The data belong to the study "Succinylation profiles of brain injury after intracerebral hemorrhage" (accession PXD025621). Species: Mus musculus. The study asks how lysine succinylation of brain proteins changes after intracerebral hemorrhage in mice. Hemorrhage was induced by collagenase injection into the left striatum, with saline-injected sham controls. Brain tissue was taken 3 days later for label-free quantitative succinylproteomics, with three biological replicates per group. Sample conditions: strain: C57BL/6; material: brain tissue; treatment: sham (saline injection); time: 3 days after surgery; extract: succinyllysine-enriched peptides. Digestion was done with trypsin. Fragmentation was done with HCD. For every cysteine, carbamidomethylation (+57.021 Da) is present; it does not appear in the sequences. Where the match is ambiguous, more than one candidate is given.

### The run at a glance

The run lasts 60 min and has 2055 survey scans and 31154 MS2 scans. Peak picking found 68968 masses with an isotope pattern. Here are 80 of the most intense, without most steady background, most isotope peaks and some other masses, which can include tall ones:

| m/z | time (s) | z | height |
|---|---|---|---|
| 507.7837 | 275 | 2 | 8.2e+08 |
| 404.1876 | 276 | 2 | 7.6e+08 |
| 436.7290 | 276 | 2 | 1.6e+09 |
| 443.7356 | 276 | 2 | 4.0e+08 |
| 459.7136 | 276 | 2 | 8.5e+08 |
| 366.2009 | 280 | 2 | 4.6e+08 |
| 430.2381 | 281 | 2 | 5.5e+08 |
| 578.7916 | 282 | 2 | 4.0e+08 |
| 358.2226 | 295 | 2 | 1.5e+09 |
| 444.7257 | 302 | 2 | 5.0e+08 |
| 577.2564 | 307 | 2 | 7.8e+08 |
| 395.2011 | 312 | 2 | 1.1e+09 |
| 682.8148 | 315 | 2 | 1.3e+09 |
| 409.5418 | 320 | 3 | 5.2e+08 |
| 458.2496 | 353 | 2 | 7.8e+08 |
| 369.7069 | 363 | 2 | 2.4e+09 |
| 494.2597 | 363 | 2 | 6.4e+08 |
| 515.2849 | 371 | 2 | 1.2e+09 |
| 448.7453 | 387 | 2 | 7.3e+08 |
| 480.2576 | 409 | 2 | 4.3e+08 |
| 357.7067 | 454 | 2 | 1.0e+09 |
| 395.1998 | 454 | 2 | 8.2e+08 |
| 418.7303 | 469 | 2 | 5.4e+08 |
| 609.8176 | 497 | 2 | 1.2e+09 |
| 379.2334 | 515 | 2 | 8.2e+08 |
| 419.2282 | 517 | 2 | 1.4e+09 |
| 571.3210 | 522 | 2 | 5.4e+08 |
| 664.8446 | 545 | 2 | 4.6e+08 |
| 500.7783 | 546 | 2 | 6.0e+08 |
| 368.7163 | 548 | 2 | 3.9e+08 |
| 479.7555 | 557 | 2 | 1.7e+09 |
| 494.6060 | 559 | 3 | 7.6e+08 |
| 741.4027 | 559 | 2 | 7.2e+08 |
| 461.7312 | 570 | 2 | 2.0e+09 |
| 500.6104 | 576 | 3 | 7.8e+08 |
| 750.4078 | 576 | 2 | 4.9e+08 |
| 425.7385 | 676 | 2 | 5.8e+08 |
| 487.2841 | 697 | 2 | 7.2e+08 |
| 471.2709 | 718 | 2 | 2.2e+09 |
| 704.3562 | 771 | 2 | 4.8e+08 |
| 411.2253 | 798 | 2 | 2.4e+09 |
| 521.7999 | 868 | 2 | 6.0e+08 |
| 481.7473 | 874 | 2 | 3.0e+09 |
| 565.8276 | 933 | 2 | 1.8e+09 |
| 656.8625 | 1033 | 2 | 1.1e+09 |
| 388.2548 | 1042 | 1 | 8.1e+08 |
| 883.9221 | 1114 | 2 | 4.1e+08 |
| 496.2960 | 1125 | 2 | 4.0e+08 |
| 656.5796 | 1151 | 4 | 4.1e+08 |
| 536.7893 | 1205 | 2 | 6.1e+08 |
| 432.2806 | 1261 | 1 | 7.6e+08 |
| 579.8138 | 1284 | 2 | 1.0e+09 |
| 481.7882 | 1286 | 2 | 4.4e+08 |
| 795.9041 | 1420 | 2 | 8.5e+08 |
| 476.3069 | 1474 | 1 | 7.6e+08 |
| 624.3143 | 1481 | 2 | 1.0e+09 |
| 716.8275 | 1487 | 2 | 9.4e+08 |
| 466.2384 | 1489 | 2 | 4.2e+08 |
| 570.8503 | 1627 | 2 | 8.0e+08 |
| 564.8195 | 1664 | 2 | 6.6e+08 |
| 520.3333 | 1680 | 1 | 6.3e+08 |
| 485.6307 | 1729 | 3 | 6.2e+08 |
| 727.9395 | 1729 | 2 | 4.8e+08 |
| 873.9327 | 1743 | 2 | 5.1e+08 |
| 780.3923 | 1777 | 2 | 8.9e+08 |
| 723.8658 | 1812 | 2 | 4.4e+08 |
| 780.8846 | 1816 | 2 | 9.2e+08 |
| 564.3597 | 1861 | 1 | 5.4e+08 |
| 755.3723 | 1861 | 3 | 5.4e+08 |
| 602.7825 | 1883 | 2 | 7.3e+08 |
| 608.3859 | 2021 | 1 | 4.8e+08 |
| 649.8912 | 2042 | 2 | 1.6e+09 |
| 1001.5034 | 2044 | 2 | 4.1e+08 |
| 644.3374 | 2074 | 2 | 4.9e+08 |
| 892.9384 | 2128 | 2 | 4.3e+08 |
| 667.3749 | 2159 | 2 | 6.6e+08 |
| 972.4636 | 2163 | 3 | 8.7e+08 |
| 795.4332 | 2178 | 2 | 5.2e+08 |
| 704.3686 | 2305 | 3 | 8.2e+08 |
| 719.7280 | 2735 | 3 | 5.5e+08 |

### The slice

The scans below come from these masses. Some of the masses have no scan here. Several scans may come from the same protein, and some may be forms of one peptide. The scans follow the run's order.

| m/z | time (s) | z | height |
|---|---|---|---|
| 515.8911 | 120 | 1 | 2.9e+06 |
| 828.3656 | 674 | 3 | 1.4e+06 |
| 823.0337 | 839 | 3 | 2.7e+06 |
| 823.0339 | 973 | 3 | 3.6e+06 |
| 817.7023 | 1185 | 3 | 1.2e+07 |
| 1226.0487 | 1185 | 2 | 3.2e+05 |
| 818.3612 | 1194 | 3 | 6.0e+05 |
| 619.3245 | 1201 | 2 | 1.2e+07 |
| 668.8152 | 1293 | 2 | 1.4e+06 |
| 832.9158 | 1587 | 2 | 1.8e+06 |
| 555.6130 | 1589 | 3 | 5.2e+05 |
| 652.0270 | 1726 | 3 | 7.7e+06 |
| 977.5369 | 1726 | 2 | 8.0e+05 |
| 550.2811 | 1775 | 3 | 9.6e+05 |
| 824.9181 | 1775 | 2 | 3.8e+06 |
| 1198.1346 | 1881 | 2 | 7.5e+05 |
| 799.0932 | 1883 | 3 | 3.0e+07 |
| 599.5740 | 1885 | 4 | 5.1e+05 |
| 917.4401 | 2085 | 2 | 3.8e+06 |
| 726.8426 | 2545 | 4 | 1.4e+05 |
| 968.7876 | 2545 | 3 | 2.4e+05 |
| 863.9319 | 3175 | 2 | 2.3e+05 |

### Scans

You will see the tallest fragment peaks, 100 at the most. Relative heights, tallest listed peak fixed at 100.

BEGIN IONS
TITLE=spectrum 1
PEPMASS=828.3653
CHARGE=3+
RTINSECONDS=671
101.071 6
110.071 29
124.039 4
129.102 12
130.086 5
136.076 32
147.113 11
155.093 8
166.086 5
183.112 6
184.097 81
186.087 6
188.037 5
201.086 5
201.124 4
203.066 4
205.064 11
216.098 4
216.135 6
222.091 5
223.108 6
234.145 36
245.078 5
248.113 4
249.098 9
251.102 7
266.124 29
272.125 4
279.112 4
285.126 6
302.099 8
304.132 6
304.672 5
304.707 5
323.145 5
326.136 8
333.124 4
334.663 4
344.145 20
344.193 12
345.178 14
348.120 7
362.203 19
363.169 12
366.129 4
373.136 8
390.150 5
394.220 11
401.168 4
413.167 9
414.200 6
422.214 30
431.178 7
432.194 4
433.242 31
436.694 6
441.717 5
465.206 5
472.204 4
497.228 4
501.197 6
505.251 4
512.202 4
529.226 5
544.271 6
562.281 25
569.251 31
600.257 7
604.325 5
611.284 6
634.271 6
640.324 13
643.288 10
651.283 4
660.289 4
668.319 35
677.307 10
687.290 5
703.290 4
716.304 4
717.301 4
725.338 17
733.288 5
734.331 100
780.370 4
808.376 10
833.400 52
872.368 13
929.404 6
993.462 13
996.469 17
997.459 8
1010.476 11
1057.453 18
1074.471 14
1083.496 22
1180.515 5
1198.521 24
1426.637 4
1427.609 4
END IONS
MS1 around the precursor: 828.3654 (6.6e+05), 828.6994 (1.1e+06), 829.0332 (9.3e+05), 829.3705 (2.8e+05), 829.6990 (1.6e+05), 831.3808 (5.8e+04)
Sequences that fit:
#1 HQGVM[Oxidation]VGM[Oxidation]GQK[Succinyl]DSYVGDEAQSK | 99%
From: Actin, cytoplasmic 2 (Actg1, P63260) (or a close relative)
Ions assigned: 734.331 (y7), 833.400 (y8), 234.145 (y2), 668.319 (b6), 136.076 (Y immonium), 433.242 (y4), 569.251 (b5), 422.214 (b4), 110.071 (H immonium), 266.124 (b2), 562.281 (y5), 1198.521 (y11), 1083.496 (y10), 344.145 (K[Succinyl]D internal), 362.203 (y3), 1057.453 (b10), 996.469 (y9), 725.338 (b7), 345.178 (y3-NH3), 872.368 (b8), 640.324 (a6), 993.462 (b10-CH4SO), 344.193 (y3-H2O), 129.102 (y1-H2O), 363.169 (b7²⁺), 147.113 (y1), 394.220 (a4), 205.064 (GM[Oxidation] internal), 808.376 (b8-CH4SO), 677.307 (y6), 643.288 (b11²⁺), 413.167 (K[Succinyl]DS-H2O internal), 249.098 (b2-NH3), 302.099 (GDE internal), 373.136 (GDEA internal), 251.102 (SY internal), 431.178 (K[Succinyl]DS internal), 348.120 (DSY-H2O internal), 101.071 (Q immonium), 285.126 (b5²⁺), 436.694 (b8²⁺), 544.271 (y5-H2O), 414.200 (GQK[Succinyl] internal), 929.404 (b9), 304.132 (GVM[Oxidation] internal), 186.087 (QG internal), 216.135 (y2-H2O), 223.108 (SY-CO internal), 634.271 (b11-H2O²⁺), 529.226 (b10²⁺), 323.145 (b3), 130.086 (y1-NH3), 1180.515 (y11-H2O), 201.086 (EA internal), 245.078 (DE internal), 465.206 (b9²⁺), 248.113 (b2-H2O), 472.204 (QK[Succinyl]D internal), 660.289 (y6-NH3), 651.283 (b6-NH3), 717.301 (y7-NH3), 334.663 (b6²⁺), 333.124 (M[Oxidation]GQ internal), 1426.637 (y12), 366.129 (DSY internal), 401.168 (VGDE internal), 505.251 (b5-CH4SO), 272.125 (VGD internal), 432.194 (QGVM[Oxidation] internal), 203.066 (DS internal), 216.098 (QS internal)

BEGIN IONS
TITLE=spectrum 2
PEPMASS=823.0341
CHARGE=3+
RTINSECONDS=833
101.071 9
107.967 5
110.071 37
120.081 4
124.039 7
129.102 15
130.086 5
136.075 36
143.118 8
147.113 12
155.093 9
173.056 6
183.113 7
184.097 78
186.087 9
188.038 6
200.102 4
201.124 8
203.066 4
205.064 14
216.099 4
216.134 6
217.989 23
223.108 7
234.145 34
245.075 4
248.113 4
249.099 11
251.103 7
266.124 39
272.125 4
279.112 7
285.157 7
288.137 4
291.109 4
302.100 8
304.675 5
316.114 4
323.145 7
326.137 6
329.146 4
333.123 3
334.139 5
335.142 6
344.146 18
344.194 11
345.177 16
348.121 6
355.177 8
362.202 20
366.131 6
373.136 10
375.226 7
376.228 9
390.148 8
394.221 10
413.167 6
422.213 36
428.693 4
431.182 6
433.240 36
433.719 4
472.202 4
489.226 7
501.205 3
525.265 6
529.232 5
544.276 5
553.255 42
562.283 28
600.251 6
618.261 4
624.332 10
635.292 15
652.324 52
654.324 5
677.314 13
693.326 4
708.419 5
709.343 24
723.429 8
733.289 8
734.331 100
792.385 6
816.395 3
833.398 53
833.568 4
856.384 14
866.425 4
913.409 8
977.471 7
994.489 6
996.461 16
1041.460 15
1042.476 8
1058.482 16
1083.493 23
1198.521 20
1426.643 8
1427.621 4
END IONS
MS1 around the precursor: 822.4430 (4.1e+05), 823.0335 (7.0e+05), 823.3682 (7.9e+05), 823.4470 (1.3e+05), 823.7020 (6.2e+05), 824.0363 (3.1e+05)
Against scan 1, this peptide measures about 15.99 Da lighter. The peaks in common include scan 1's y5, y6, y7, y8, y9, y10, y11 and y12. Shifted by that mass, divided by the ion's charge: scan 1's b5 to 553.255, b6 to 652.324, b7 to 709.343, b7²⁺ to 355.177, b8 to 856.384.
Sequences that fit:
#1 HQGVMVGM[Oxidation]GQK[Succinyl]DSYVGDEAQSK | 99%
From: Actin, cytoplasmic 2 (Actg1, P63260) (or a close relative)
Ions assigned: 734.331 (y7), 833.398 (y8), 652.324 (b6), 553.255 (b5), 266.124 (b2), 110.071 (H immonium), 136.075 (Y immonium), 422.213 (b4), 433.240 (y4), 234.145 (y2), 562.283 (y5), 709.343 (b7), 1083.493 (y10), 1198.521 (y11), 362.202 (y3), 344.146 (K[Succinyl]D internal), 996.461 (y9), 345.177 (y3-NH3), 1041.460 (b10), 129.102 (y1-H2O), 635.292 (b11²⁺), 205.064 (GM[Oxidation] internal), 856.384 (b8), 677.314 (y6), 147.113 (y1), 249.099 (b2-NH3), 344.194 (y3-H2O), 373.136 (GDEA internal), 624.332 (a6), 394.221 (a4), 186.087 (QG internal), 101.071 (Q immonium), 355.177 (b7²⁺), 302.100 (GDE internal), 913.409 (b9), 1426.643 (y12), 285.157 (QGV internal), 251.103 (SY internal), 223.108 (SY-CO internal), 323.145 (b3), 173.056 (GD internal), 348.121 (DSY-H2O internal), 216.134 (y2-H2O), 792.385 (b8-CH4SO), 366.131 (DSY internal), 544.276 (y5-H2O), 130.086 (y1-NH3), 216.099 (QS internal), 248.113 (b2-H2O), 200.102 (AQ internal), 316.114 (DEA internal), 288.137 (GVM internal), 245.075 (DE internal), 428.693 (b8²⁺), 472.202 (QK[Succinyl]D internal), 272.125 (VGD internal), 203.066 (DS internal), 329.146 (EAQ internal), 333.123 (M[Oxidation]GQ internal)

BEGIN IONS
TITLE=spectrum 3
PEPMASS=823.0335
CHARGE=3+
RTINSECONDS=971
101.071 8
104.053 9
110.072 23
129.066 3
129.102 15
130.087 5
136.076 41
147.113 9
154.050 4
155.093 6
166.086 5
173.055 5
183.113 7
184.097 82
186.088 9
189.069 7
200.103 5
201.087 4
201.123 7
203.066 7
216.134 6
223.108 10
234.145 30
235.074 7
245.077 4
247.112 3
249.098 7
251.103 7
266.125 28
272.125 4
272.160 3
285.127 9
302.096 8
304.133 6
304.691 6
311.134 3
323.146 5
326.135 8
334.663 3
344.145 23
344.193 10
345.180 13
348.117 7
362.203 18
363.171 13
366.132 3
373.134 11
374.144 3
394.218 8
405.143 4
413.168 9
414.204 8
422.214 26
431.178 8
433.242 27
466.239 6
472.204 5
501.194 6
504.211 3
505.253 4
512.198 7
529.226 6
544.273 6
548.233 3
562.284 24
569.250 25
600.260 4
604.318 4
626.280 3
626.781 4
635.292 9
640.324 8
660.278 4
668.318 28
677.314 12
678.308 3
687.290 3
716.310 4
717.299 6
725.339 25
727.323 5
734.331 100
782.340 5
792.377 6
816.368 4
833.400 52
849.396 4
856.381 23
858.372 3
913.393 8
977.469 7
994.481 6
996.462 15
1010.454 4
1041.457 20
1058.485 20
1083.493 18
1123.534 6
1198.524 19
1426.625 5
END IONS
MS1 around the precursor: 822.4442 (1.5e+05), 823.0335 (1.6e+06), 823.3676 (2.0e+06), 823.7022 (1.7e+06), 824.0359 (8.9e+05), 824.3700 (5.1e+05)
The same precursor as scan 2, but 2 min later. A modification may sit on another residue here, which would move the fragments between the two sites. The peaks in common include that scan's y5, y6, y7, y8, y9, y10, y11 and y12.
Sequences that fit:
#1 HQGVM[Oxidation]VGMGQK[Succinyl]DSYVGDEAQSK | 99%
From: Actin, cytoplasmic 2 (Actg1, P63260) (or a close relative)
Ions assigned: 734.331 (y7), 833.400 (y8), 136.076 (Y immonium), 234.145 (y2), 266.125 (b2), 668.318 (b6), 433.242 (y4), 422.214 (b4), 569.250 (b5), 725.339 (b7), 562.284 (y5), 110.072 (H immonium), 856.381 (b8), 344.145 (K[Succinyl]D internal), 1041.457 (b10), 1198.524 (y11), 1083.493 (y10), 362.203 (y3), 996.462 (y9), 129.102 (y1-H2O), 345.180 (y3-NH3), 363.171 (b7²⁺), 677.314 (y6), 373.134 (GDEA internal), 344.193 (y3-H2O), 223.108 (SY-CO internal), 285.127 (b5²⁺), 635.292 (b11²⁺), 147.113 (y1), 104.053 (M immonium), 186.088 (QG internal), 413.168 (K[Succinyl]DS-H2O internal), 431.178 (K[Succinyl]DS internal), 302.096 (GDE internal), 913.393 (b9), 394.218 (a4), 640.324 (a6), 101.071 (Q immonium), 348.117 (DSY-H2O internal), 189.069 (GM internal), 251.103 (SY internal), 203.066 (DS internal), 249.098 (b2-NH3), 717.299 (y7-NH3), 529.226 (GQK[Succinyl]D internal), 792.377 (b8-CH4SO), 304.133 (GVM[Oxidation] internal), 216.134 (y2-H2O), 544.273 (y5-H2O), 323.146 (b3), 130.087 (y1-NH3), 472.204 (QK[Succinyl]D internal), 1426.625 (y12), 200.103 (AQ internal), 173.055 (GD internal), 604.318 (b6-CH4SO), 505.253 (b5-CH4SO), 816.368 (y8-NH3), 660.278 (y6-NH3), 201.087 (EA internal), 272.125 (VGD internal), 626.781 (b11-NH3²⁺), 245.077 (DE internal), 858.372 (b15-H2O²⁺), 626.280 (b11-H2O²⁺), 366.132 (DSY internal), 334.663 (b6²⁺), 247.112 (VM[Oxidation] internal)

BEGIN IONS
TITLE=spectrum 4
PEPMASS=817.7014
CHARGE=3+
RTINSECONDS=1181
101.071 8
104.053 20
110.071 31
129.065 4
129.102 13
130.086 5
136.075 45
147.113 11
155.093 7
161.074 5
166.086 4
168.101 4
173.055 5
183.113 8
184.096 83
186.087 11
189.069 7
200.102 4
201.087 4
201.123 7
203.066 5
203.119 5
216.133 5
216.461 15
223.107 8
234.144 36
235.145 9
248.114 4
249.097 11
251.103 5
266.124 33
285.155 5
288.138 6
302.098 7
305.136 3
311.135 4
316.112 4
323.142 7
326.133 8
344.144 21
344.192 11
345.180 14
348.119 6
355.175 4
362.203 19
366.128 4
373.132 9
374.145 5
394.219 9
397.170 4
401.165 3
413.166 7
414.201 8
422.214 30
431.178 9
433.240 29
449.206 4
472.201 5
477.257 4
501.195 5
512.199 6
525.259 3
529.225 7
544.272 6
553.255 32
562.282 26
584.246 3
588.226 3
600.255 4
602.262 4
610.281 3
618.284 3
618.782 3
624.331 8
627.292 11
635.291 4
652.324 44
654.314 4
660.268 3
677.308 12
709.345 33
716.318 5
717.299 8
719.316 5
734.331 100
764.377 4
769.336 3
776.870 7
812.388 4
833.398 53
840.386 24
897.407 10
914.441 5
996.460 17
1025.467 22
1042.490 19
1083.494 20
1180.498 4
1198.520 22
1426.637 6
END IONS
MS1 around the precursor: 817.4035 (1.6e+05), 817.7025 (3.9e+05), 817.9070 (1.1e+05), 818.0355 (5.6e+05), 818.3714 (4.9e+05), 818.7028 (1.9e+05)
Relative to scan 3, this peptide measures about 16.00 Da lighter. Recurring here: that scan's y5, y6, y7, y8, y9, y10, y11 and y12. Shifted by that mass, divided by the ion's charge: that scan's b5 to 553.255, b6 to 652.324, b7 to 709.345, b7²⁺ to 355.175, b8 to 840.386.
Sequences that fit:
#1 HQGVMVGMGQK[Succinyl]DSYVGDEAQSK | 99%
From: Actin, cytoplasmic 2 (Actg1, P63260) (or a close relative)
Ions assigned: 734.331 (y7), 833.398 (y8), 136.075 (Y immonium), 652.324 (b6), 234.144 (y2), 266.124 (b2), 709.345 (b7), 553.255 (b5), 110.071 (H immonium), 422.214 (b4), 433.240 (y4), 562.282 (y5), 840.386 (b8), 1198.520 (y11), 1025.467 (b10), 344.144 (K[Succinyl]D internal), 104.053 (M immonium), 1083.494 (y10), 362.203 (y3), 996.460 (y9), 345.180 (y3-NH3), 129.102 (y1-H2O), 677.308 (y6), 186.087 (QG internal), 627.292 (b11²⁺), 249.097 (b2-NH3), 344.192 (y3-H2O), 147.113 (y1), 897.407 (b9), 394.219 (a4), 373.132 (GDEA internal), 431.178 (K[Succinyl]DS internal), 717.299 (y7-NH3), 414.201 (GQK[Succinyl] internal), 624.331 (a6), 223.107 (SY-CO internal), 101.071 (Q immonium), 413.166 (K[Succinyl]DS-H2O internal), 189.069 (GM internal), 323.142 (b3), 529.225 (GQK[Succinyl]D internal), 302.098 (GDE internal), 544.272 (y5-H2O), 348.119 (DSY-H2O internal), 288.138 (GVM internal), 1426.637 (y12), 285.155 (QGV internal), 130.086 (y1-NH3), 251.103 (SY internal), 173.055 (GD internal), 161.074 (GM-CO internal), 472.201 (QK[Succinyl]D internal), 716.318 (y7-H2O), 216.133 (y2-H2O), 203.066 (DS internal), 719.316 (b13-H2O²⁺), 355.175 (b7²⁺), 200.102 (AQ internal), 201.087 (EA internal), 366.128 (DSY internal), 812.388 (a8), 635.291 (b6-NH3), 449.206 (b9²⁺), 316.112 (DEA internal), 248.114 (b2-H2O), 525.259 (a5), 618.782 (b11-NH3²⁺), 305.136 (b3-H2O), 769.336 (y13-NH3²⁺), 401.165 (VGDE internal), 618.284 (b11-H2O²⁺)

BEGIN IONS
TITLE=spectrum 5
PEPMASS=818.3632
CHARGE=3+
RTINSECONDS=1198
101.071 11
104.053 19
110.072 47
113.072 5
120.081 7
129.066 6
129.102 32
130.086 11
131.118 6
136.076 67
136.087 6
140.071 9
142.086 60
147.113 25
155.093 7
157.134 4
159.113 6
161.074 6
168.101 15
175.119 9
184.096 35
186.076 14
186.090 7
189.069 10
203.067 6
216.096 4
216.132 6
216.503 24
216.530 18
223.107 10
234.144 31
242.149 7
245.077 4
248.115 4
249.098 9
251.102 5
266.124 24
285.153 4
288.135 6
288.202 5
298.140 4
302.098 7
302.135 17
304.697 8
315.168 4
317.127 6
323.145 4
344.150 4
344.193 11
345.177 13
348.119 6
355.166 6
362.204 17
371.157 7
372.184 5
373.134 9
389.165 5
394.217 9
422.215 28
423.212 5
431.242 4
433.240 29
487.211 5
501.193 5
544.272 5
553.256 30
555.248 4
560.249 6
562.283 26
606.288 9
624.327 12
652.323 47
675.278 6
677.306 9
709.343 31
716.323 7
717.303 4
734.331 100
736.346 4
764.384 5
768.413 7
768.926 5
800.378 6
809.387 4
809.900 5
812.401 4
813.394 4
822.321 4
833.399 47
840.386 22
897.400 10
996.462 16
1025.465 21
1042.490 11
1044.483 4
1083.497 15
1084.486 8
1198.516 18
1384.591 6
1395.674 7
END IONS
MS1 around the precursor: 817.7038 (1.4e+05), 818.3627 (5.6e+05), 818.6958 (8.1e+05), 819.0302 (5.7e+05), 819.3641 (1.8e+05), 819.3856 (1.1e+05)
Sequences that fit:
#1 HQGVMVGMGQK[Succinyl]DSYVGDEAQSK isolated at M+2 | 65%
#2 HQGVMVGMGQ[Deamidated]K[Succinyl]DSYVGDEAQSK isolated at M+1 | 20%
A deamidated peptide is hard to tell from a heavier isotope of the unmodified one.
From: Actin, cytoplasmic 2 (Actg1, P63260) (or a close relative)
Ions assigned for the leading candidate: 734.331 (y7), 136.076 (Y immonium), 652.323 (b6), 833.399 (y8), 110.072 (H immonium), 129.102 (y1-H2O), 234.144 (y2), 709.343 (b7), 553.256 (b5), 433.240 (y4), 422.215 (b4), 562.283 (y5), 147.113 (y1), 266.124 (b2), 840.386 (b8), 1025.465 (b10), 104.053 (M immonium), 1198.516 (y11), 362.204 (y3), 996.462 (y9), 1083.497 (y10), 345.177 (y3-NH3), 624.327 (a6), 101.071 (Q immonium), 344.193 (y3-H2O), 130.086 (y1-NH3), 223.107 (SY-CO internal), 189.069 (GM internal), 897.400 (b9), 373.134 (GDEA internal), 677.306 (y6), 394.217 (a4), 249.098 (b2-NH3), 1084.486 (y20-H2O²⁺), 302.098 (GDE internal), 716.323 (y7-H2O), 161.074 (GM-CO internal), 216.132 (y2-H2O), 203.067 (DS internal), 288.135 (GVM internal), 317.127 (MGQ internal), 544.272 (y5-H2O), 251.102 (SY internal), 323.145 (b3), 717.303 (y7-NH3), 245.077 (DE internal), 216.096 (QS internal), 248.115 (b2-H2O), 285.153 (QGV internal)

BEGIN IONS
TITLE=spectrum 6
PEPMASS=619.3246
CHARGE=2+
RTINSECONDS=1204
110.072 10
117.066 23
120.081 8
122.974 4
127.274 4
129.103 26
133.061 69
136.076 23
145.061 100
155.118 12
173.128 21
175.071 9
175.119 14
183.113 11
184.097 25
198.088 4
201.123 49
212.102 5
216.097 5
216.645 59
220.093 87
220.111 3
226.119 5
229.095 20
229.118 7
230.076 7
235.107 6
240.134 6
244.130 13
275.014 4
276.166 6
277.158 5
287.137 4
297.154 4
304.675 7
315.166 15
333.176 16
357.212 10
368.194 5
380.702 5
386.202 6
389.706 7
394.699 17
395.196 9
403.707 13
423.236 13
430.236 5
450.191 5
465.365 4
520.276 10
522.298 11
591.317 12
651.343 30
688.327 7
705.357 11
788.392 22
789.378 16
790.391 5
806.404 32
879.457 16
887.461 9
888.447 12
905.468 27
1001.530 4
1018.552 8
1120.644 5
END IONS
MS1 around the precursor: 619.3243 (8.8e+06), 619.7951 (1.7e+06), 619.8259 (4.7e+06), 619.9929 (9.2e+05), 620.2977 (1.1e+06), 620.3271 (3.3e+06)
Sequences that fit:
#1 KDLYANTVLSGG | 99%
From: Actin, cytoplasmic 2 (Actg1, P63260) (or a close relative)
Ions assigned: 145.061 (SG internal), 220.093 (y3), 133.061 (y2), 201.123 (TV internal), 806.404 (b7), 905.468 (b8), 117.066 (SG-CO internal), 136.076 (Y immonium), 788.392 (b7-H2O), 173.128 (TV-CO internal), 394.699 (b7-H2O²⁺), 333.176 (y4), 789.378 (b7-NH3), 315.166 (y4-H2O), 244.130 (b2), 403.707 (b7²⁺), 888.447 (b8-NH3), 591.317 (b5), 705.357 (b6), 183.113 (TV-H2O internal), 357.212 (b3), 520.276 (b4), 395.196 (b7-NH3²⁺), 887.461 (b8-H2O), 1018.552 (b9), 688.327 (b6-NH3), 229.118 (DL internal), 386.202 (ANTV internal), 235.107 (YA internal), 226.119 (b2-H2O), 216.097 (NT internal), 1001.530 (b9-NH3), 198.088 (NT-H2O internal), 287.137 (ANT internal)

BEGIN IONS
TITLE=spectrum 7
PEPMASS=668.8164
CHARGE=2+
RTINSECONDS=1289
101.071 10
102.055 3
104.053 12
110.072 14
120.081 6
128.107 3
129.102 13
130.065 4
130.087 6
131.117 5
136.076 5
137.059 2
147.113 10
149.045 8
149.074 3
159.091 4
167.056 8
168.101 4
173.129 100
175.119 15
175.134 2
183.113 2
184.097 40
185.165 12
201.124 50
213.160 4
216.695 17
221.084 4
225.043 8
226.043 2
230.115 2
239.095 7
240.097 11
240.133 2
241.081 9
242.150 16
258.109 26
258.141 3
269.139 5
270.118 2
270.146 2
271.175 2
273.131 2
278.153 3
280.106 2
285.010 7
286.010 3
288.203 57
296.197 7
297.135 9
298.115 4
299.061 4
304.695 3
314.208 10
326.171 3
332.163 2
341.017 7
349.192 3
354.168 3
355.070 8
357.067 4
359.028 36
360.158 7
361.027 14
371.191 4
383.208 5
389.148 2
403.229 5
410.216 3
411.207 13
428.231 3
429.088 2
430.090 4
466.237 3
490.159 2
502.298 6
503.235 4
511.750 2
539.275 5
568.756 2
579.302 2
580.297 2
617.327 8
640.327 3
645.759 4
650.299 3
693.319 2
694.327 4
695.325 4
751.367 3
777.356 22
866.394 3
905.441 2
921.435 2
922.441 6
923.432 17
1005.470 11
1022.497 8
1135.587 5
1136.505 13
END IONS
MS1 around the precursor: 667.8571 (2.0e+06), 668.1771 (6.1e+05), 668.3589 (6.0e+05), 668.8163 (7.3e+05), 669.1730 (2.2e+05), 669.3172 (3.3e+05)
Sequences that fit:
#1 SIMK[Succinyl]CDVDIR | 90%
From: Actin, cytoplasmic 2 (Actg1, P63260) (or a close relative)
Ions assigned: 173.129 (a2), 288.203 (y2), 201.124 (b2), 777.356 (y6), 175.119 (y1), 1136.505 (y8), 104.053 (M immonium), 1005.470 (y7), 617.327 (y5), 502.298 (y4), 403.229 (y3), 503.235 (y7²⁺), 183.113 (b2-H2O), 490.159 (CDVD internal), 271.175 (y2-NH3), 568.756 (y8²⁺), 332.163 (b3)

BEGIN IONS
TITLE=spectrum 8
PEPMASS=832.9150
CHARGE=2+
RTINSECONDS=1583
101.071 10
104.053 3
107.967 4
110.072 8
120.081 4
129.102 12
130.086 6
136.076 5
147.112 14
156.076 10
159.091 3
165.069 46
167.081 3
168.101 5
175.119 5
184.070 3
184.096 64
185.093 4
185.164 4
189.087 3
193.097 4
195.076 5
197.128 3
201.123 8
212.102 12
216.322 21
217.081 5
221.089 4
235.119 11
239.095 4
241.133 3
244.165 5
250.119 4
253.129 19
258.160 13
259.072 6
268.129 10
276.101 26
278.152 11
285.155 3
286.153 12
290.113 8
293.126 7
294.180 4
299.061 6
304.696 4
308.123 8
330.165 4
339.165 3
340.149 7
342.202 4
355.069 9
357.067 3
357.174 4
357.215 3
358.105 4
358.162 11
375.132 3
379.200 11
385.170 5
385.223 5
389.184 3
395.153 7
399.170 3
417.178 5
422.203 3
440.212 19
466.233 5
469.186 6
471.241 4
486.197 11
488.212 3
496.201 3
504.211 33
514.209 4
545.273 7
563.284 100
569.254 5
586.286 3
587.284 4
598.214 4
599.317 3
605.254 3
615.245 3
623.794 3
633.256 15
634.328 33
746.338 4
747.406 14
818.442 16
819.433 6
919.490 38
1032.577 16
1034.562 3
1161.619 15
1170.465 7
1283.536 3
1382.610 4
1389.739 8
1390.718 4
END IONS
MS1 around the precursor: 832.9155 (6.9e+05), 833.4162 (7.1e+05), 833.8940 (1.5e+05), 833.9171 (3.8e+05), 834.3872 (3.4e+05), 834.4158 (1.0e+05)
Sequences that fit:
#1 M[Oxidation]QK[Succinyl]EITALAPSTMK | 99%
From: Actin, cytoplasmic 2 (Actg1, P63260) (or a close relative)
Ions assigned: 563.284 (y5), 919.490 (y9), 504.211 (b3), 634.328 (y6), 276.101 (b2), 440.212 (b3-CH4SO), 1032.577 (y10), 818.442 (y8), 1161.619 (y11), 633.256 (b4), 147.112 (y1), 747.406 (y7), 212.102 (b2-CH4SO), 129.102 (y1-H2O), 379.200 (y3), 358.162 (K[Succinyl]E internal), 486.197 (b3-H2O), 278.152 (y2), 101.071 (Q immonium), 1389.739 (y12), 340.149 (K[Succinyl]E-H2O internal), 545.273 (y5-H2O), 259.072 (b2-NH3), 130.086 (y1-NH3), 466.233 (y4), 569.254 (b4-CH4SO), 417.178 (PSTM internal), 471.241 (K[Succinyl]EI internal), 185.093 (PS internal), 330.165 (K[Succinyl]E-CO internal), 746.338 (b5), 357.174 (QK[Succinyl] internal), 357.215 (TALA internal), 189.087 (ST internal), 615.245 (b4-H2O), 167.081 (PS-H2O internal), 104.053 (M immonium)

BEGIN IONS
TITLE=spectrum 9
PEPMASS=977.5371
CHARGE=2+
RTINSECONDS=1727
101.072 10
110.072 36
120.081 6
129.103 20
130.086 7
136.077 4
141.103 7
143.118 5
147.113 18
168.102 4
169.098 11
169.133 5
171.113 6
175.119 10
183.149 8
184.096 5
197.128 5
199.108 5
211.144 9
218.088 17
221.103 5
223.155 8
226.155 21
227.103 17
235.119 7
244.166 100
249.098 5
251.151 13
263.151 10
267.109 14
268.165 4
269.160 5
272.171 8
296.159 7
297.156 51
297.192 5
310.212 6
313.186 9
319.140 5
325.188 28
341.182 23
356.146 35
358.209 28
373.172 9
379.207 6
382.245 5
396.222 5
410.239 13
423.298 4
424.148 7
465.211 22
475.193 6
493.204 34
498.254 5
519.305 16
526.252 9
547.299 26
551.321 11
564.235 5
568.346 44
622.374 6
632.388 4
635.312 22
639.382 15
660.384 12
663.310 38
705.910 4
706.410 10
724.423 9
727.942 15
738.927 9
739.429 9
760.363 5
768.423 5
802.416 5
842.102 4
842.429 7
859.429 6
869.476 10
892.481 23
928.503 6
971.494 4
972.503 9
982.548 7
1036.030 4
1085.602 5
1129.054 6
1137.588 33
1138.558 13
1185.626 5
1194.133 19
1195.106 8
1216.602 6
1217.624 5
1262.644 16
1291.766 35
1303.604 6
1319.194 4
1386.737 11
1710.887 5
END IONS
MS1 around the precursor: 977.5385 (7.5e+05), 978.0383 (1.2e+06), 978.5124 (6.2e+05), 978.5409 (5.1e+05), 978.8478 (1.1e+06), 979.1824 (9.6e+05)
Sequences that fit:
#1 VAPEEHPVLLTEAPLNPK | 99%
From: Actin, cytoplasmic 2 (Actg1, P63260) (or a close relative)
Ions assigned: 244.166 (y2), 568.346 (y5), 663.310 (b6), 110.072 (H immonium), 356.146 (PEE internal), 1291.766 (y12), 493.204 (PEEH internal), 358.209 (y3), 325.188 (PLN internal), 341.182 (y3-NH3), 892.481 (y16²⁺), 635.312 (a6), 226.155 (y2-H2O), 129.103 (y1-H2O), 147.113 (y1), 639.382 (y6), 551.321 (y5-NH3), 1386.737 (b13), 706.410 (y13-NH3²⁺), 869.476 (y8), 972.503 (b9), 526.252 (b5), 982.548 (y9), 130.086 (y1-NH3), 859.429 (b8), 310.212 (PVL internal), 171.113 (b2), 1085.602 (b10), 768.423 (y7), 143.118 (a2), 396.222 (APLN internal), 498.254 (a5), 760.363 (b7), 1710.887 (b16), 423.298 (PVLL internal), 705.910 (y13-H2O²⁺), 268.165 (b3)

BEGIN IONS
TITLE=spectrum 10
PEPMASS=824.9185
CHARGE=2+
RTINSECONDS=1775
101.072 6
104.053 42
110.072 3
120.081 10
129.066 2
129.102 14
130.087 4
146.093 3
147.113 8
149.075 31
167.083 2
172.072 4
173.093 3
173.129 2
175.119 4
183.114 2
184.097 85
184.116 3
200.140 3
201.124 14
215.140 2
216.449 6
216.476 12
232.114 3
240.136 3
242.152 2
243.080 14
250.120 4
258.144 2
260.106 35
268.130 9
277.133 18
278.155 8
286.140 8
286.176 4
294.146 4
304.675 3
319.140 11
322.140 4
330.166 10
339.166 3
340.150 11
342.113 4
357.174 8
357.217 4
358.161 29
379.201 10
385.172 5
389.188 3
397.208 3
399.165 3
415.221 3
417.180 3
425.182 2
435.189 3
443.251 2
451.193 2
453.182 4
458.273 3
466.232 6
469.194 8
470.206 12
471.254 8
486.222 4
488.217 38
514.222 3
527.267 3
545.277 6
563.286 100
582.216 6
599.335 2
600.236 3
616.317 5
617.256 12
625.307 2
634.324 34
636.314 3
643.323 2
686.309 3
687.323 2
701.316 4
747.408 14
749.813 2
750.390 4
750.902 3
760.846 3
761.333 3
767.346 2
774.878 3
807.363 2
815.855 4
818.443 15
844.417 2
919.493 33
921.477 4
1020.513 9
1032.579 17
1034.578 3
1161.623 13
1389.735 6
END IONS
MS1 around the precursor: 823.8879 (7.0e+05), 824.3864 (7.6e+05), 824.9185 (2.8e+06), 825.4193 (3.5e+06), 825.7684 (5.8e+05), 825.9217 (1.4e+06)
Against scan 8, the neutral mass is about 15.99 Da lighter. Shared peaks include that scan's y5, y6, y7, y8, y9, y10, y11 and y12. Moved by the same mass: that scan's b2 to 260.106, b3 to 488.217, b4 to 617.256.
Sequences that fit:
#1 MQK[Succinyl]EITALAPSTMK | 99%
From: Actin, cytoplasmic 2 (Actg1, P63260) (or a close relative)
Ions assigned: 563.286 (y5), 104.053 (M immonium), 488.217 (b3), 260.106 (b2), 634.324 (y6), 919.493 (y9), 358.161 (K[Succinyl]E internal), 1032.579 (y10), 818.443 (y8), 243.080 (b2-NH3), 747.408 (y7), 129.102 (y1-H2O), 1161.623 (y11), 617.256 (b4), 470.206 (b3-H2O), 340.150 (K[Succinyl]E-H2O internal), 379.201 (y3), 330.166 (K[Succinyl]E-CO internal), 268.130 (PST-H2O internal), 147.113 (y1), 278.155 (y2), 286.140 (PST internal), 1389.735 (y12), 466.232 (y4), 101.072 (Q immonium), 545.277 (y5-H2O), 616.317 (y6-H2O), 486.222 (QK[Succinyl]E internal), 130.087 (y1-NH3), 286.176 (ITA internal), 750.390 (y13-H2O²⁺), 232.114 (a2), 417.180 (PSTM internal), 415.221 (EITA internal), 600.236 (b4-NH3), 173.093 (TA internal), 215.140 (IT internal)

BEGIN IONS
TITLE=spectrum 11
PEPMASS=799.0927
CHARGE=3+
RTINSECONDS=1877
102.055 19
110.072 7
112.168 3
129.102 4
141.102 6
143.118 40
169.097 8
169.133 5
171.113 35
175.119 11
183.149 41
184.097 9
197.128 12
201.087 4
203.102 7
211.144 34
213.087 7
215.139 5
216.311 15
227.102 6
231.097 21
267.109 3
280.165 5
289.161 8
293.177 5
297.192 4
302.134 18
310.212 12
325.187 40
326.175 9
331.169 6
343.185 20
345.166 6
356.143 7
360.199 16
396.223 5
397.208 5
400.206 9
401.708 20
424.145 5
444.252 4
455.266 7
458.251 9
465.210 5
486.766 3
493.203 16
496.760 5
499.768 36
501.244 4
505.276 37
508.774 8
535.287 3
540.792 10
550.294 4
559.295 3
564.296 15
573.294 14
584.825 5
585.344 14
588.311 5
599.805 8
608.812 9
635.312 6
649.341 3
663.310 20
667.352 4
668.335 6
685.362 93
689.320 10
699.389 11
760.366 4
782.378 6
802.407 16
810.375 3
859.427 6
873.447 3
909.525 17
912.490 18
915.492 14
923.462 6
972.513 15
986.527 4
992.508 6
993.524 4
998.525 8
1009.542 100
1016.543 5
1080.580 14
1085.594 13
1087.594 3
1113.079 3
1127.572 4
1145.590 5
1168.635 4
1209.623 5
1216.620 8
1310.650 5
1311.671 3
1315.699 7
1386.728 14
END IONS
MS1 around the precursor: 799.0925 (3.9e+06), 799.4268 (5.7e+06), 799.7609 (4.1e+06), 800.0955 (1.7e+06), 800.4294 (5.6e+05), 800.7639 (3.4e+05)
Compared with scan 9, the neutral mass is about 441.20 Da heavier. The peaks in common include scan 9's b2, b6, b7, b8, b9, b10 and b13. Shifted by that mass: that scan's y1 to 588.311 (y4 here), y2 to 685.362 (y5 here), y5 to 1009.542 (y8 here), y6 to 1080.580 (y9 here), y7 to 1209.623 (y10 here).
Sequences that fit:
#1 VAPEEHPVLLTEAPLNPK[Succinyl]ANR | 99%
From: Actin, cytoplasmic 2 (Actg1, P63260) (or a close relative)
Ions assigned: 1009.542 (y8), 685.362 (y5), 183.149 (PL-CO internal), 143.118 (a2), 325.187 (PLN internal), 505.276 (y8²⁺), 171.113 (b2), 211.144 (PL internal), 231.097 (TE internal), 663.310 (b6), 343.185 (y5²⁺), 102.055 (E immonium), 912.490 (y7), 302.134 (TEA internal), 360.199 (y3), 493.203 (PEEH internal), 972.513 (b9), 1080.580 (y9), 1386.728 (b13), 1085.594 (b10), 310.212 (PVL internal), 197.128 (PV internal), 175.119 (y1), 689.320 (PEEHPV internal), 540.792 (y9²⁺), 400.206 (y6²⁺), 289.161 (y2), 169.097 (AP internal), 110.072 (H immonium), 356.143 (PEE internal), 213.087 (TE-H2O internal), 203.102 (TE-CO internal), 1315.699 (b12), 668.335 (y5-NH3), 992.508 (y8-NH3), 227.102 (PE internal), 141.102 (AP-CO internal), 782.378 (y6-NH3), 859.427 (b8), 635.312 (a6), 496.760 (y8-NH3²⁺), 396.223 (APLN internal), 584.825 (b11-H2O²⁺), 215.139 (LT internal), 397.208 (b4), 588.311 (y4), 1209.623 (y10), 169.133 (PV-CO internal), 1168.635 (b11-H2O), 760.366 (b7), 201.087 (EA internal), 267.109 (EH internal), 1113.079 (y19²⁺), 486.766 (b9²⁺), 649.341 (b12-H2O²⁺)

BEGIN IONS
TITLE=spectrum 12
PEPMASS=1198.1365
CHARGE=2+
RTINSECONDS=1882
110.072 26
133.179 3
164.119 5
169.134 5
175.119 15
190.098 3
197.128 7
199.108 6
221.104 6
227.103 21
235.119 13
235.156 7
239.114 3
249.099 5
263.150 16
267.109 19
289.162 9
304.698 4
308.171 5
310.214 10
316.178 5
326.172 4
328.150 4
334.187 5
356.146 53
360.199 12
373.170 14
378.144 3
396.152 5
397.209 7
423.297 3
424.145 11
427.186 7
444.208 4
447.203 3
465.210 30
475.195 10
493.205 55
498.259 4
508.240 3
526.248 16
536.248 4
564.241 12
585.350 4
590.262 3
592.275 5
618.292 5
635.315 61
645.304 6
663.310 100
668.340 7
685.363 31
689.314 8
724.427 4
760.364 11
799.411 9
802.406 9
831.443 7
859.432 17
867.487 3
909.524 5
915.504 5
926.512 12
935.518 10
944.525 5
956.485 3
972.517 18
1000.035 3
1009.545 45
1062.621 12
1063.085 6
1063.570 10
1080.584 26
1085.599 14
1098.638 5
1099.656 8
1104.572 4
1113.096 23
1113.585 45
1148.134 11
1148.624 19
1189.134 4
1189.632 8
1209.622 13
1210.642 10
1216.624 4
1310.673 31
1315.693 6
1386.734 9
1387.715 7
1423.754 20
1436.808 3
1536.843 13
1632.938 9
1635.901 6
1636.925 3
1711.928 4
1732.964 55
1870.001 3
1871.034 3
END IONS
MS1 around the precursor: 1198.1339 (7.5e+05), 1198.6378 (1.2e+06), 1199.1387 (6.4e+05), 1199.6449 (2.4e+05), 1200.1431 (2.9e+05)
Same neutral mass as scan 11, in a different charge state and at about the same time. Recurring here: scan 11's b13, y1, y2, y3, y5, y8, y9 and y10.
Sequences that fit:
#1 VAPEEHPVLLTEAPLNPK[Succinyl]ANR | 99%
From: Actin, cytoplasmic 2 (Actg1, P63260) (or a close relative)
Ions assigned: 663.310 (b6), 635.315 (a6), 493.205 (PEEH internal), 1732.964 (y15), 356.146 (PEE internal), 1009.545 (y8), 685.363 (y5), 1310.673 (y11), 1080.584 (y9), 110.072 (H immonium), 227.103 (PE internal), 1423.754 (y12), 267.109 (EH internal), 972.517 (b9), 859.432 (b8), 526.248 (b5), 175.119 (y1), 1085.599 (b10), 1209.622 (y10), 235.119 (HP internal), 1536.843 (y13), 926.512 (y16-H2O²⁺), 360.199 (y3), 760.364 (b7), 310.214 (PVL internal), 935.518 (y16²⁺), 289.162 (y2), 799.411 (y6), 1386.734 (b13), 1189.632 (prec-NH3²⁺), 197.128 (PV internal), 397.209 (b4), 427.186 (APEE internal), 668.340 (y5-NH3), 831.443 (a8), 645.304 (b6-H2O), 199.108 (PE-CO internal), 1635.901 (y14), 1315.693 (b12), 169.134 (PV-CO internal), 944.525 (a9), 249.099 (EH-H2O internal), 396.152 (EEH internal), 334.187 (HPV internal), 498.259 (a5), 1104.572 (y19-NH3²⁺), 1189.134 (prec-H2O²⁺), 326.172 (PK[Succinyl] internal), 239.114 (EH-CO internal), 508.240 (b5-H2O), 423.297 (PVLL internal), 378.144 (EEH-H2O internal), 590.262 (PEEHP internal), 1000.035 (y17²⁺)

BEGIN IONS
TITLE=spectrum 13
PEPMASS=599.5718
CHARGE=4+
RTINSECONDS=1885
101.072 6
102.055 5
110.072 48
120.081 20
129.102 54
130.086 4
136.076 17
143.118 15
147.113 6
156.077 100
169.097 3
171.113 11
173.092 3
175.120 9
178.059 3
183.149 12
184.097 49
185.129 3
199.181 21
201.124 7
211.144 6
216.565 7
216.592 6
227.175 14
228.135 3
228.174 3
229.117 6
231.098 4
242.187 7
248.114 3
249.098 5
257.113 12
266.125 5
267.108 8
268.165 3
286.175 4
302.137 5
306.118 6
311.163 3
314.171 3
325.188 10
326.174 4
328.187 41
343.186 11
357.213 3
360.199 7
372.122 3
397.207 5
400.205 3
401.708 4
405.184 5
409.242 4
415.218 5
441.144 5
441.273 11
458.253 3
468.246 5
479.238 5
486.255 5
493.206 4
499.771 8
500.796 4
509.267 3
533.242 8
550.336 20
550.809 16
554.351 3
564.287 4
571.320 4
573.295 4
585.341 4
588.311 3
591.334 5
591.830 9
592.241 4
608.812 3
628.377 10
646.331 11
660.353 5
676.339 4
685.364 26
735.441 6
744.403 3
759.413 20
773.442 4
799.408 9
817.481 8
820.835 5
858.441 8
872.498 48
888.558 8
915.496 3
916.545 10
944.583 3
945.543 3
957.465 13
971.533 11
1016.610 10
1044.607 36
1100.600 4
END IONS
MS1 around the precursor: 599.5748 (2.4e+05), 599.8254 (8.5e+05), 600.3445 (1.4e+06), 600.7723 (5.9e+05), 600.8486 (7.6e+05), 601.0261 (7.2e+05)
Same neutral mass as scan 12, in a different charge state and at about the same time. Recurring here: scan 12's b4, y1, y3, y5 and y6.
Sequences that fit:
#1 VAPEEHPVLLTEAPLNPK[Succinyl]ANR | 90%
From: Actin, cytoplasmic 2 (Actg1, P63260) (or a close relative)
Ions assigned: 110.072 (H immonium), 685.364 (y5), 143.118 (a2), 343.186 (y5²⁺), 171.113 (b2), 175.120 (y1), 799.408 (y6), 360.199 (y3), 102.055 (E immonium), 397.207 (b4), 268.165 (b3), 588.311 (y4), 400.205 (y6²⁺)

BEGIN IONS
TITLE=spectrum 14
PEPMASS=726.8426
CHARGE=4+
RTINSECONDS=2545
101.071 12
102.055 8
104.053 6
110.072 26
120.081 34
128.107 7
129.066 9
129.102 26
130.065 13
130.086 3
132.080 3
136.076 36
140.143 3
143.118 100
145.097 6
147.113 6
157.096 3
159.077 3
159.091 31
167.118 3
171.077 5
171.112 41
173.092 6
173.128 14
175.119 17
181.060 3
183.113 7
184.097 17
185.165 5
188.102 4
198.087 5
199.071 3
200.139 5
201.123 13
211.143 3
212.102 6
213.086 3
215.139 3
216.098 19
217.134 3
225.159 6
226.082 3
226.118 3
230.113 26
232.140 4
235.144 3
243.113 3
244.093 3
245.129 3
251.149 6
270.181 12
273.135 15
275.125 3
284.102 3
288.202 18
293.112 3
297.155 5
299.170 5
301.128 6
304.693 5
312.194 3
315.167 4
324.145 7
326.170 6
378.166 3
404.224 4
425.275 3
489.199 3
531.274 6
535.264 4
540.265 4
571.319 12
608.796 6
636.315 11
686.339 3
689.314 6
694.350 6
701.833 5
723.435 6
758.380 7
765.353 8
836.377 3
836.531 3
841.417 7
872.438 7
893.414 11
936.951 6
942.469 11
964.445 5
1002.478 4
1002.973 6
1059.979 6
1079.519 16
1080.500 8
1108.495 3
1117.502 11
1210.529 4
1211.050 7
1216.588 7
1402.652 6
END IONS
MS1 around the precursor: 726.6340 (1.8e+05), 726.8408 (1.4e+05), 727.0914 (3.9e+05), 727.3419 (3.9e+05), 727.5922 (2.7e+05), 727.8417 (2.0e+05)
Sequences that fit:
#1 GIVTNWDDMEK[Succinyl]IWHHTFYNELR | 90%
From: Actin, cytoplasmic 2 (Actg1, P63260) (or a close relative)
Ions assigned: 143.118 (a2), 171.112 (b2), 136.076 (Y immonium), 120.081 (F immonium), 159.091 (W immonium), 110.072 (H immonium), 216.098 (TN internal), 288.202 (y2), 175.119 (y1), 1079.519 (y8), 273.135 (NW-CO internal), 173.128 (VT-CO internal), 201.123 (VT internal), 270.181 (b3), 942.469 (y7), 1117.502 (y16²⁺), 102.055 (E immonium), 758.380 (y11²⁺), 841.417 (y6), 1216.588 (y9), 183.113 (VT-H2O internal), 872.438 (y12²⁺), 324.145 (WH internal), 1002.973 (y14²⁺ isotope), 1059.979 (y15²⁺), 301.128 (NW internal), 104.053 (M immonium), 694.350 (y5), 608.796 (y9²⁺), 936.951 (y13²⁺), 1402.652 (y10), 297.155 (VTN-H2O internal), 701.833 (y10²⁺), 198.087 (TN-H2O internal), 1210.529 (y17²⁺), 540.265 (y8²⁺), 315.167 (VTN internal), 1002.478 (y14²⁺), 188.102 (TN-CO internal), 489.199 (MEK[Succinyl] internal), 1108.495 (y16-H2O²⁺), 836.377 (b13-NH3²⁺), 244.093 (NE internal), 226.082 (NE-H2O internal), 275.125 (HH internal)

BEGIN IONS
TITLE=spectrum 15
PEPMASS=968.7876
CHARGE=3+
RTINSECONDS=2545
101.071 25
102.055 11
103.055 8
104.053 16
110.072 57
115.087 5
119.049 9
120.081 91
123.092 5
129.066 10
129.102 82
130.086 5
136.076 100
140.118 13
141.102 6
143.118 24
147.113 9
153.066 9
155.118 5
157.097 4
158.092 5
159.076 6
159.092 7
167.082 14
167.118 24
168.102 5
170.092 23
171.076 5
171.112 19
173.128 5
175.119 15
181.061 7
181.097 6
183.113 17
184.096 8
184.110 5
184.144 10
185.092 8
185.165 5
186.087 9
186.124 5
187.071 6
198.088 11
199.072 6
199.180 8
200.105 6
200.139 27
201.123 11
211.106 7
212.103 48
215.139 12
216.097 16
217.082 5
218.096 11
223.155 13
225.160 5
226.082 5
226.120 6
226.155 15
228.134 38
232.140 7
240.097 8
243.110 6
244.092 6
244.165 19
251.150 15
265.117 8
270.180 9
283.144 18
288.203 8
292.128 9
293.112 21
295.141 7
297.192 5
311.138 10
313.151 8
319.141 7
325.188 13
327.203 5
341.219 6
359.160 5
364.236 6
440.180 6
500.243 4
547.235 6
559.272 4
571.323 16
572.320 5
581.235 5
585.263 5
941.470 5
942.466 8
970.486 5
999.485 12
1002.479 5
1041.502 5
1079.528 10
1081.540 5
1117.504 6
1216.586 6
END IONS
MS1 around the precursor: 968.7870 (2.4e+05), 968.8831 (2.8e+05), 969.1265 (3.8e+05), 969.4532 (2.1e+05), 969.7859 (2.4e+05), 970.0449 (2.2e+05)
Sequences that fit:
#1 GIVTNWDDMEK[Succinyl]IWHHTFYNELR | 40%
From: Actin, cytoplasmic 2 (Actg1, P63260) (or a close relative), if the peptide is right
Ions assigned: 136.076 (Y immonium), 120.081 (F immonium), 110.072 (H immonium), 143.118 (a2), 171.112 (b2), 104.053 (M immonium), 175.119 (y1), 102.055 (E immonium), 1079.528 (y8), 270.180 (b3), 942.466 (y7), 288.203 (y2), 159.092 (W immonium), 1117.504 (y16²⁺), 1216.586 (y9), 158.092 (y1-NH3), 1002.479 (y14²⁺)

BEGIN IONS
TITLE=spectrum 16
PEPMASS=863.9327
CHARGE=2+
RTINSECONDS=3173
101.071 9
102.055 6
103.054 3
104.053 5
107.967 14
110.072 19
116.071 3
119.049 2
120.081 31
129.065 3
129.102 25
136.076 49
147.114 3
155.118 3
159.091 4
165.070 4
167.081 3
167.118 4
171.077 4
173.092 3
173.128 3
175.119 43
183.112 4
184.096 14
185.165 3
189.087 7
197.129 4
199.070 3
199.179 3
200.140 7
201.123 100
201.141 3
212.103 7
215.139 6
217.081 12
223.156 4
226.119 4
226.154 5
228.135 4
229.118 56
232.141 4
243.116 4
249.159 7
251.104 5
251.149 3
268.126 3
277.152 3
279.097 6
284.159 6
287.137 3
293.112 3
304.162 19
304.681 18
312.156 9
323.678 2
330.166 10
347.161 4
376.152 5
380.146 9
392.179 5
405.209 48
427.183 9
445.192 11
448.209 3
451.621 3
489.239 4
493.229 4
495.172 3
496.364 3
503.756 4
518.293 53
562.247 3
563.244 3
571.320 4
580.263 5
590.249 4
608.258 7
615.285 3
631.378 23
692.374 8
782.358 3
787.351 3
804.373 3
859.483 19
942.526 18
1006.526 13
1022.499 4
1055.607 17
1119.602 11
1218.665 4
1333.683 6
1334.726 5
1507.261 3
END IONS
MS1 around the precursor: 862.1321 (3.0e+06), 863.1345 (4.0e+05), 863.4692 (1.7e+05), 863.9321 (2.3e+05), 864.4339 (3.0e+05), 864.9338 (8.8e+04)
Sequences that fit:
#1 DLTDYLM[Oxidation]K[Succinyl]ILTER | 99%
From: Actin, cytoplasmic 2 (Actg1, P63260) (or a close relative)
Ions assigned: 201.123 (a2), 229.118 (b2), 518.293 (y4), 136.076 (Y immonium), 405.209 (y3), 175.119 (y1), 631.378 (y5), 859.483 (y6), 304.162 (y2), 942.526 (y7-CH4SO), 1055.607 (y8-CH4SO), 1006.526 (y7), 217.081 (TD internal), 445.192 (b4), 1119.602 (y8), 330.166 (b3), 312.156 (b3-H2O), 427.183 (b4-H2O), 380.146 (TDY internal), 608.258 (b5), 189.087 (TD-CO internal), 215.139 (LT internal), 279.097 (DY internal), 102.055 (E immonium), 392.179 (DYL internal), 251.104 (DY-CO internal), 376.152 (M[Oxidation]K[Succinyl] internal), 580.263 (a5), 104.053 (M immonium), 489.239 (LM[Oxidation]K[Succinyl] internal), 493.229 (LTDY internal), 197.129 (LT-H2O internal), 590.249 (b5-H2O), 1218.665 (y9-CH4SO), 287.137 (y2-NH3), 199.070 (TD-H2O internal), 804.373 (b7-CH4SO)

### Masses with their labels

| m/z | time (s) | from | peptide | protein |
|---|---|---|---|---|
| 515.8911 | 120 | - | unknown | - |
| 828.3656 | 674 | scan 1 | HQGVM[Oxidation]VGM[Oxidation]GQK[Succinyl]DSYVGDEAQSK | Actg1 (or a close relative) |
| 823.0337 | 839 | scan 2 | HQGVMVGM[Oxidation]GQK[Succinyl]DSYVGDEAQSK | Actg1 (or a close relative) |
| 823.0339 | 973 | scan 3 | HQGVM[Oxidation]VGMGQK[Succinyl]DSYVGDEAQSK | Actg1 (or a close relative) |
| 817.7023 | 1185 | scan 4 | HQGVMVGMGQK[Succinyl]DSYVGDEAQSK | Actg1 (or a close relative) |
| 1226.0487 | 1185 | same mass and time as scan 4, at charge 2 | HQGVMVGMGQK[Succinyl]DSYVGDEAQSK | Actg1 (or a close relative) |
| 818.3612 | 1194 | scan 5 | HQGVMVGMGQK[Succinyl]DSYVGDEAQSK isolated at M+2 (uncertain) | Actg1 (or a close relative) |
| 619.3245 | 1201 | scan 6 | KDLYANTVLSGG | Actg1 (or a close relative) |
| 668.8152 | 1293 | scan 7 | SIMK[Succinyl]CDVDIR | Actg1 (or a close relative) |
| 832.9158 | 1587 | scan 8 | M[Oxidation]QK[Succinyl]EITALAPSTMK | Actg1 (or a close relative) |
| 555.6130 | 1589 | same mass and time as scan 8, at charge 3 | M[Oxidation]QK[Succinyl]EITALAPSTMK | Actg1 (or a close relative) |
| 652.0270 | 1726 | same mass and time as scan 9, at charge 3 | VAPEEHPVLLTEAPLNPK | Actg1 (or a close relative) |
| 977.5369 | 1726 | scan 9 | VAPEEHPVLLTEAPLNPK | Actg1 (or a close relative) |
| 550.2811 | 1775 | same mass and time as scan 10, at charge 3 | MQK[Succinyl]EITALAPSTMK | Actg1 (or a close relative) |
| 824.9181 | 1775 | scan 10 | MQK[Succinyl]EITALAPSTMK | Actg1 (or a close relative) |
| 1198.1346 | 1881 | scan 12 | VAPEEHPVLLTEAPLNPK[Succinyl]ANR | Actg1 (or a close relative) |
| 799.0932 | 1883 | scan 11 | VAPEEHPVLLTEAPLNPK[Succinyl]ANR | Actg1 (or a close relative) |
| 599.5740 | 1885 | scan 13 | VAPEEHPVLLTEAPLNPK[Succinyl]ANR | Actg1 (or a close relative) |
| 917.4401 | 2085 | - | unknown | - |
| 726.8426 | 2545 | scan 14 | GIVTNWDDMEK[Succinyl]IWHHTFYNELR | Actg1 (or a close relative) |
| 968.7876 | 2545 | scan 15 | GIVTNWDDMEK[Succinyl]IWHHTFYNELR (only a guess) | Actg1 (or a close relative), if the peptide is right |
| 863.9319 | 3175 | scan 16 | DLTDYLM[Oxidation]K[Succinyl]ILTER | Actg1 (or a close relative) |

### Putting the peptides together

- Scans 1, 2, 3, 4, 5, 6, 7, 8, 9, 10, 11, 12, 13, 14 and 16: 8 peptides of Actin, cytoplasmic 2 (Actg1, P63260). These scans cover residues 40-61, 74-116, 184-196, 281-302 and 313-326 of its 375 residues. Each could also come from a close relative. Scan 15 may belong here too.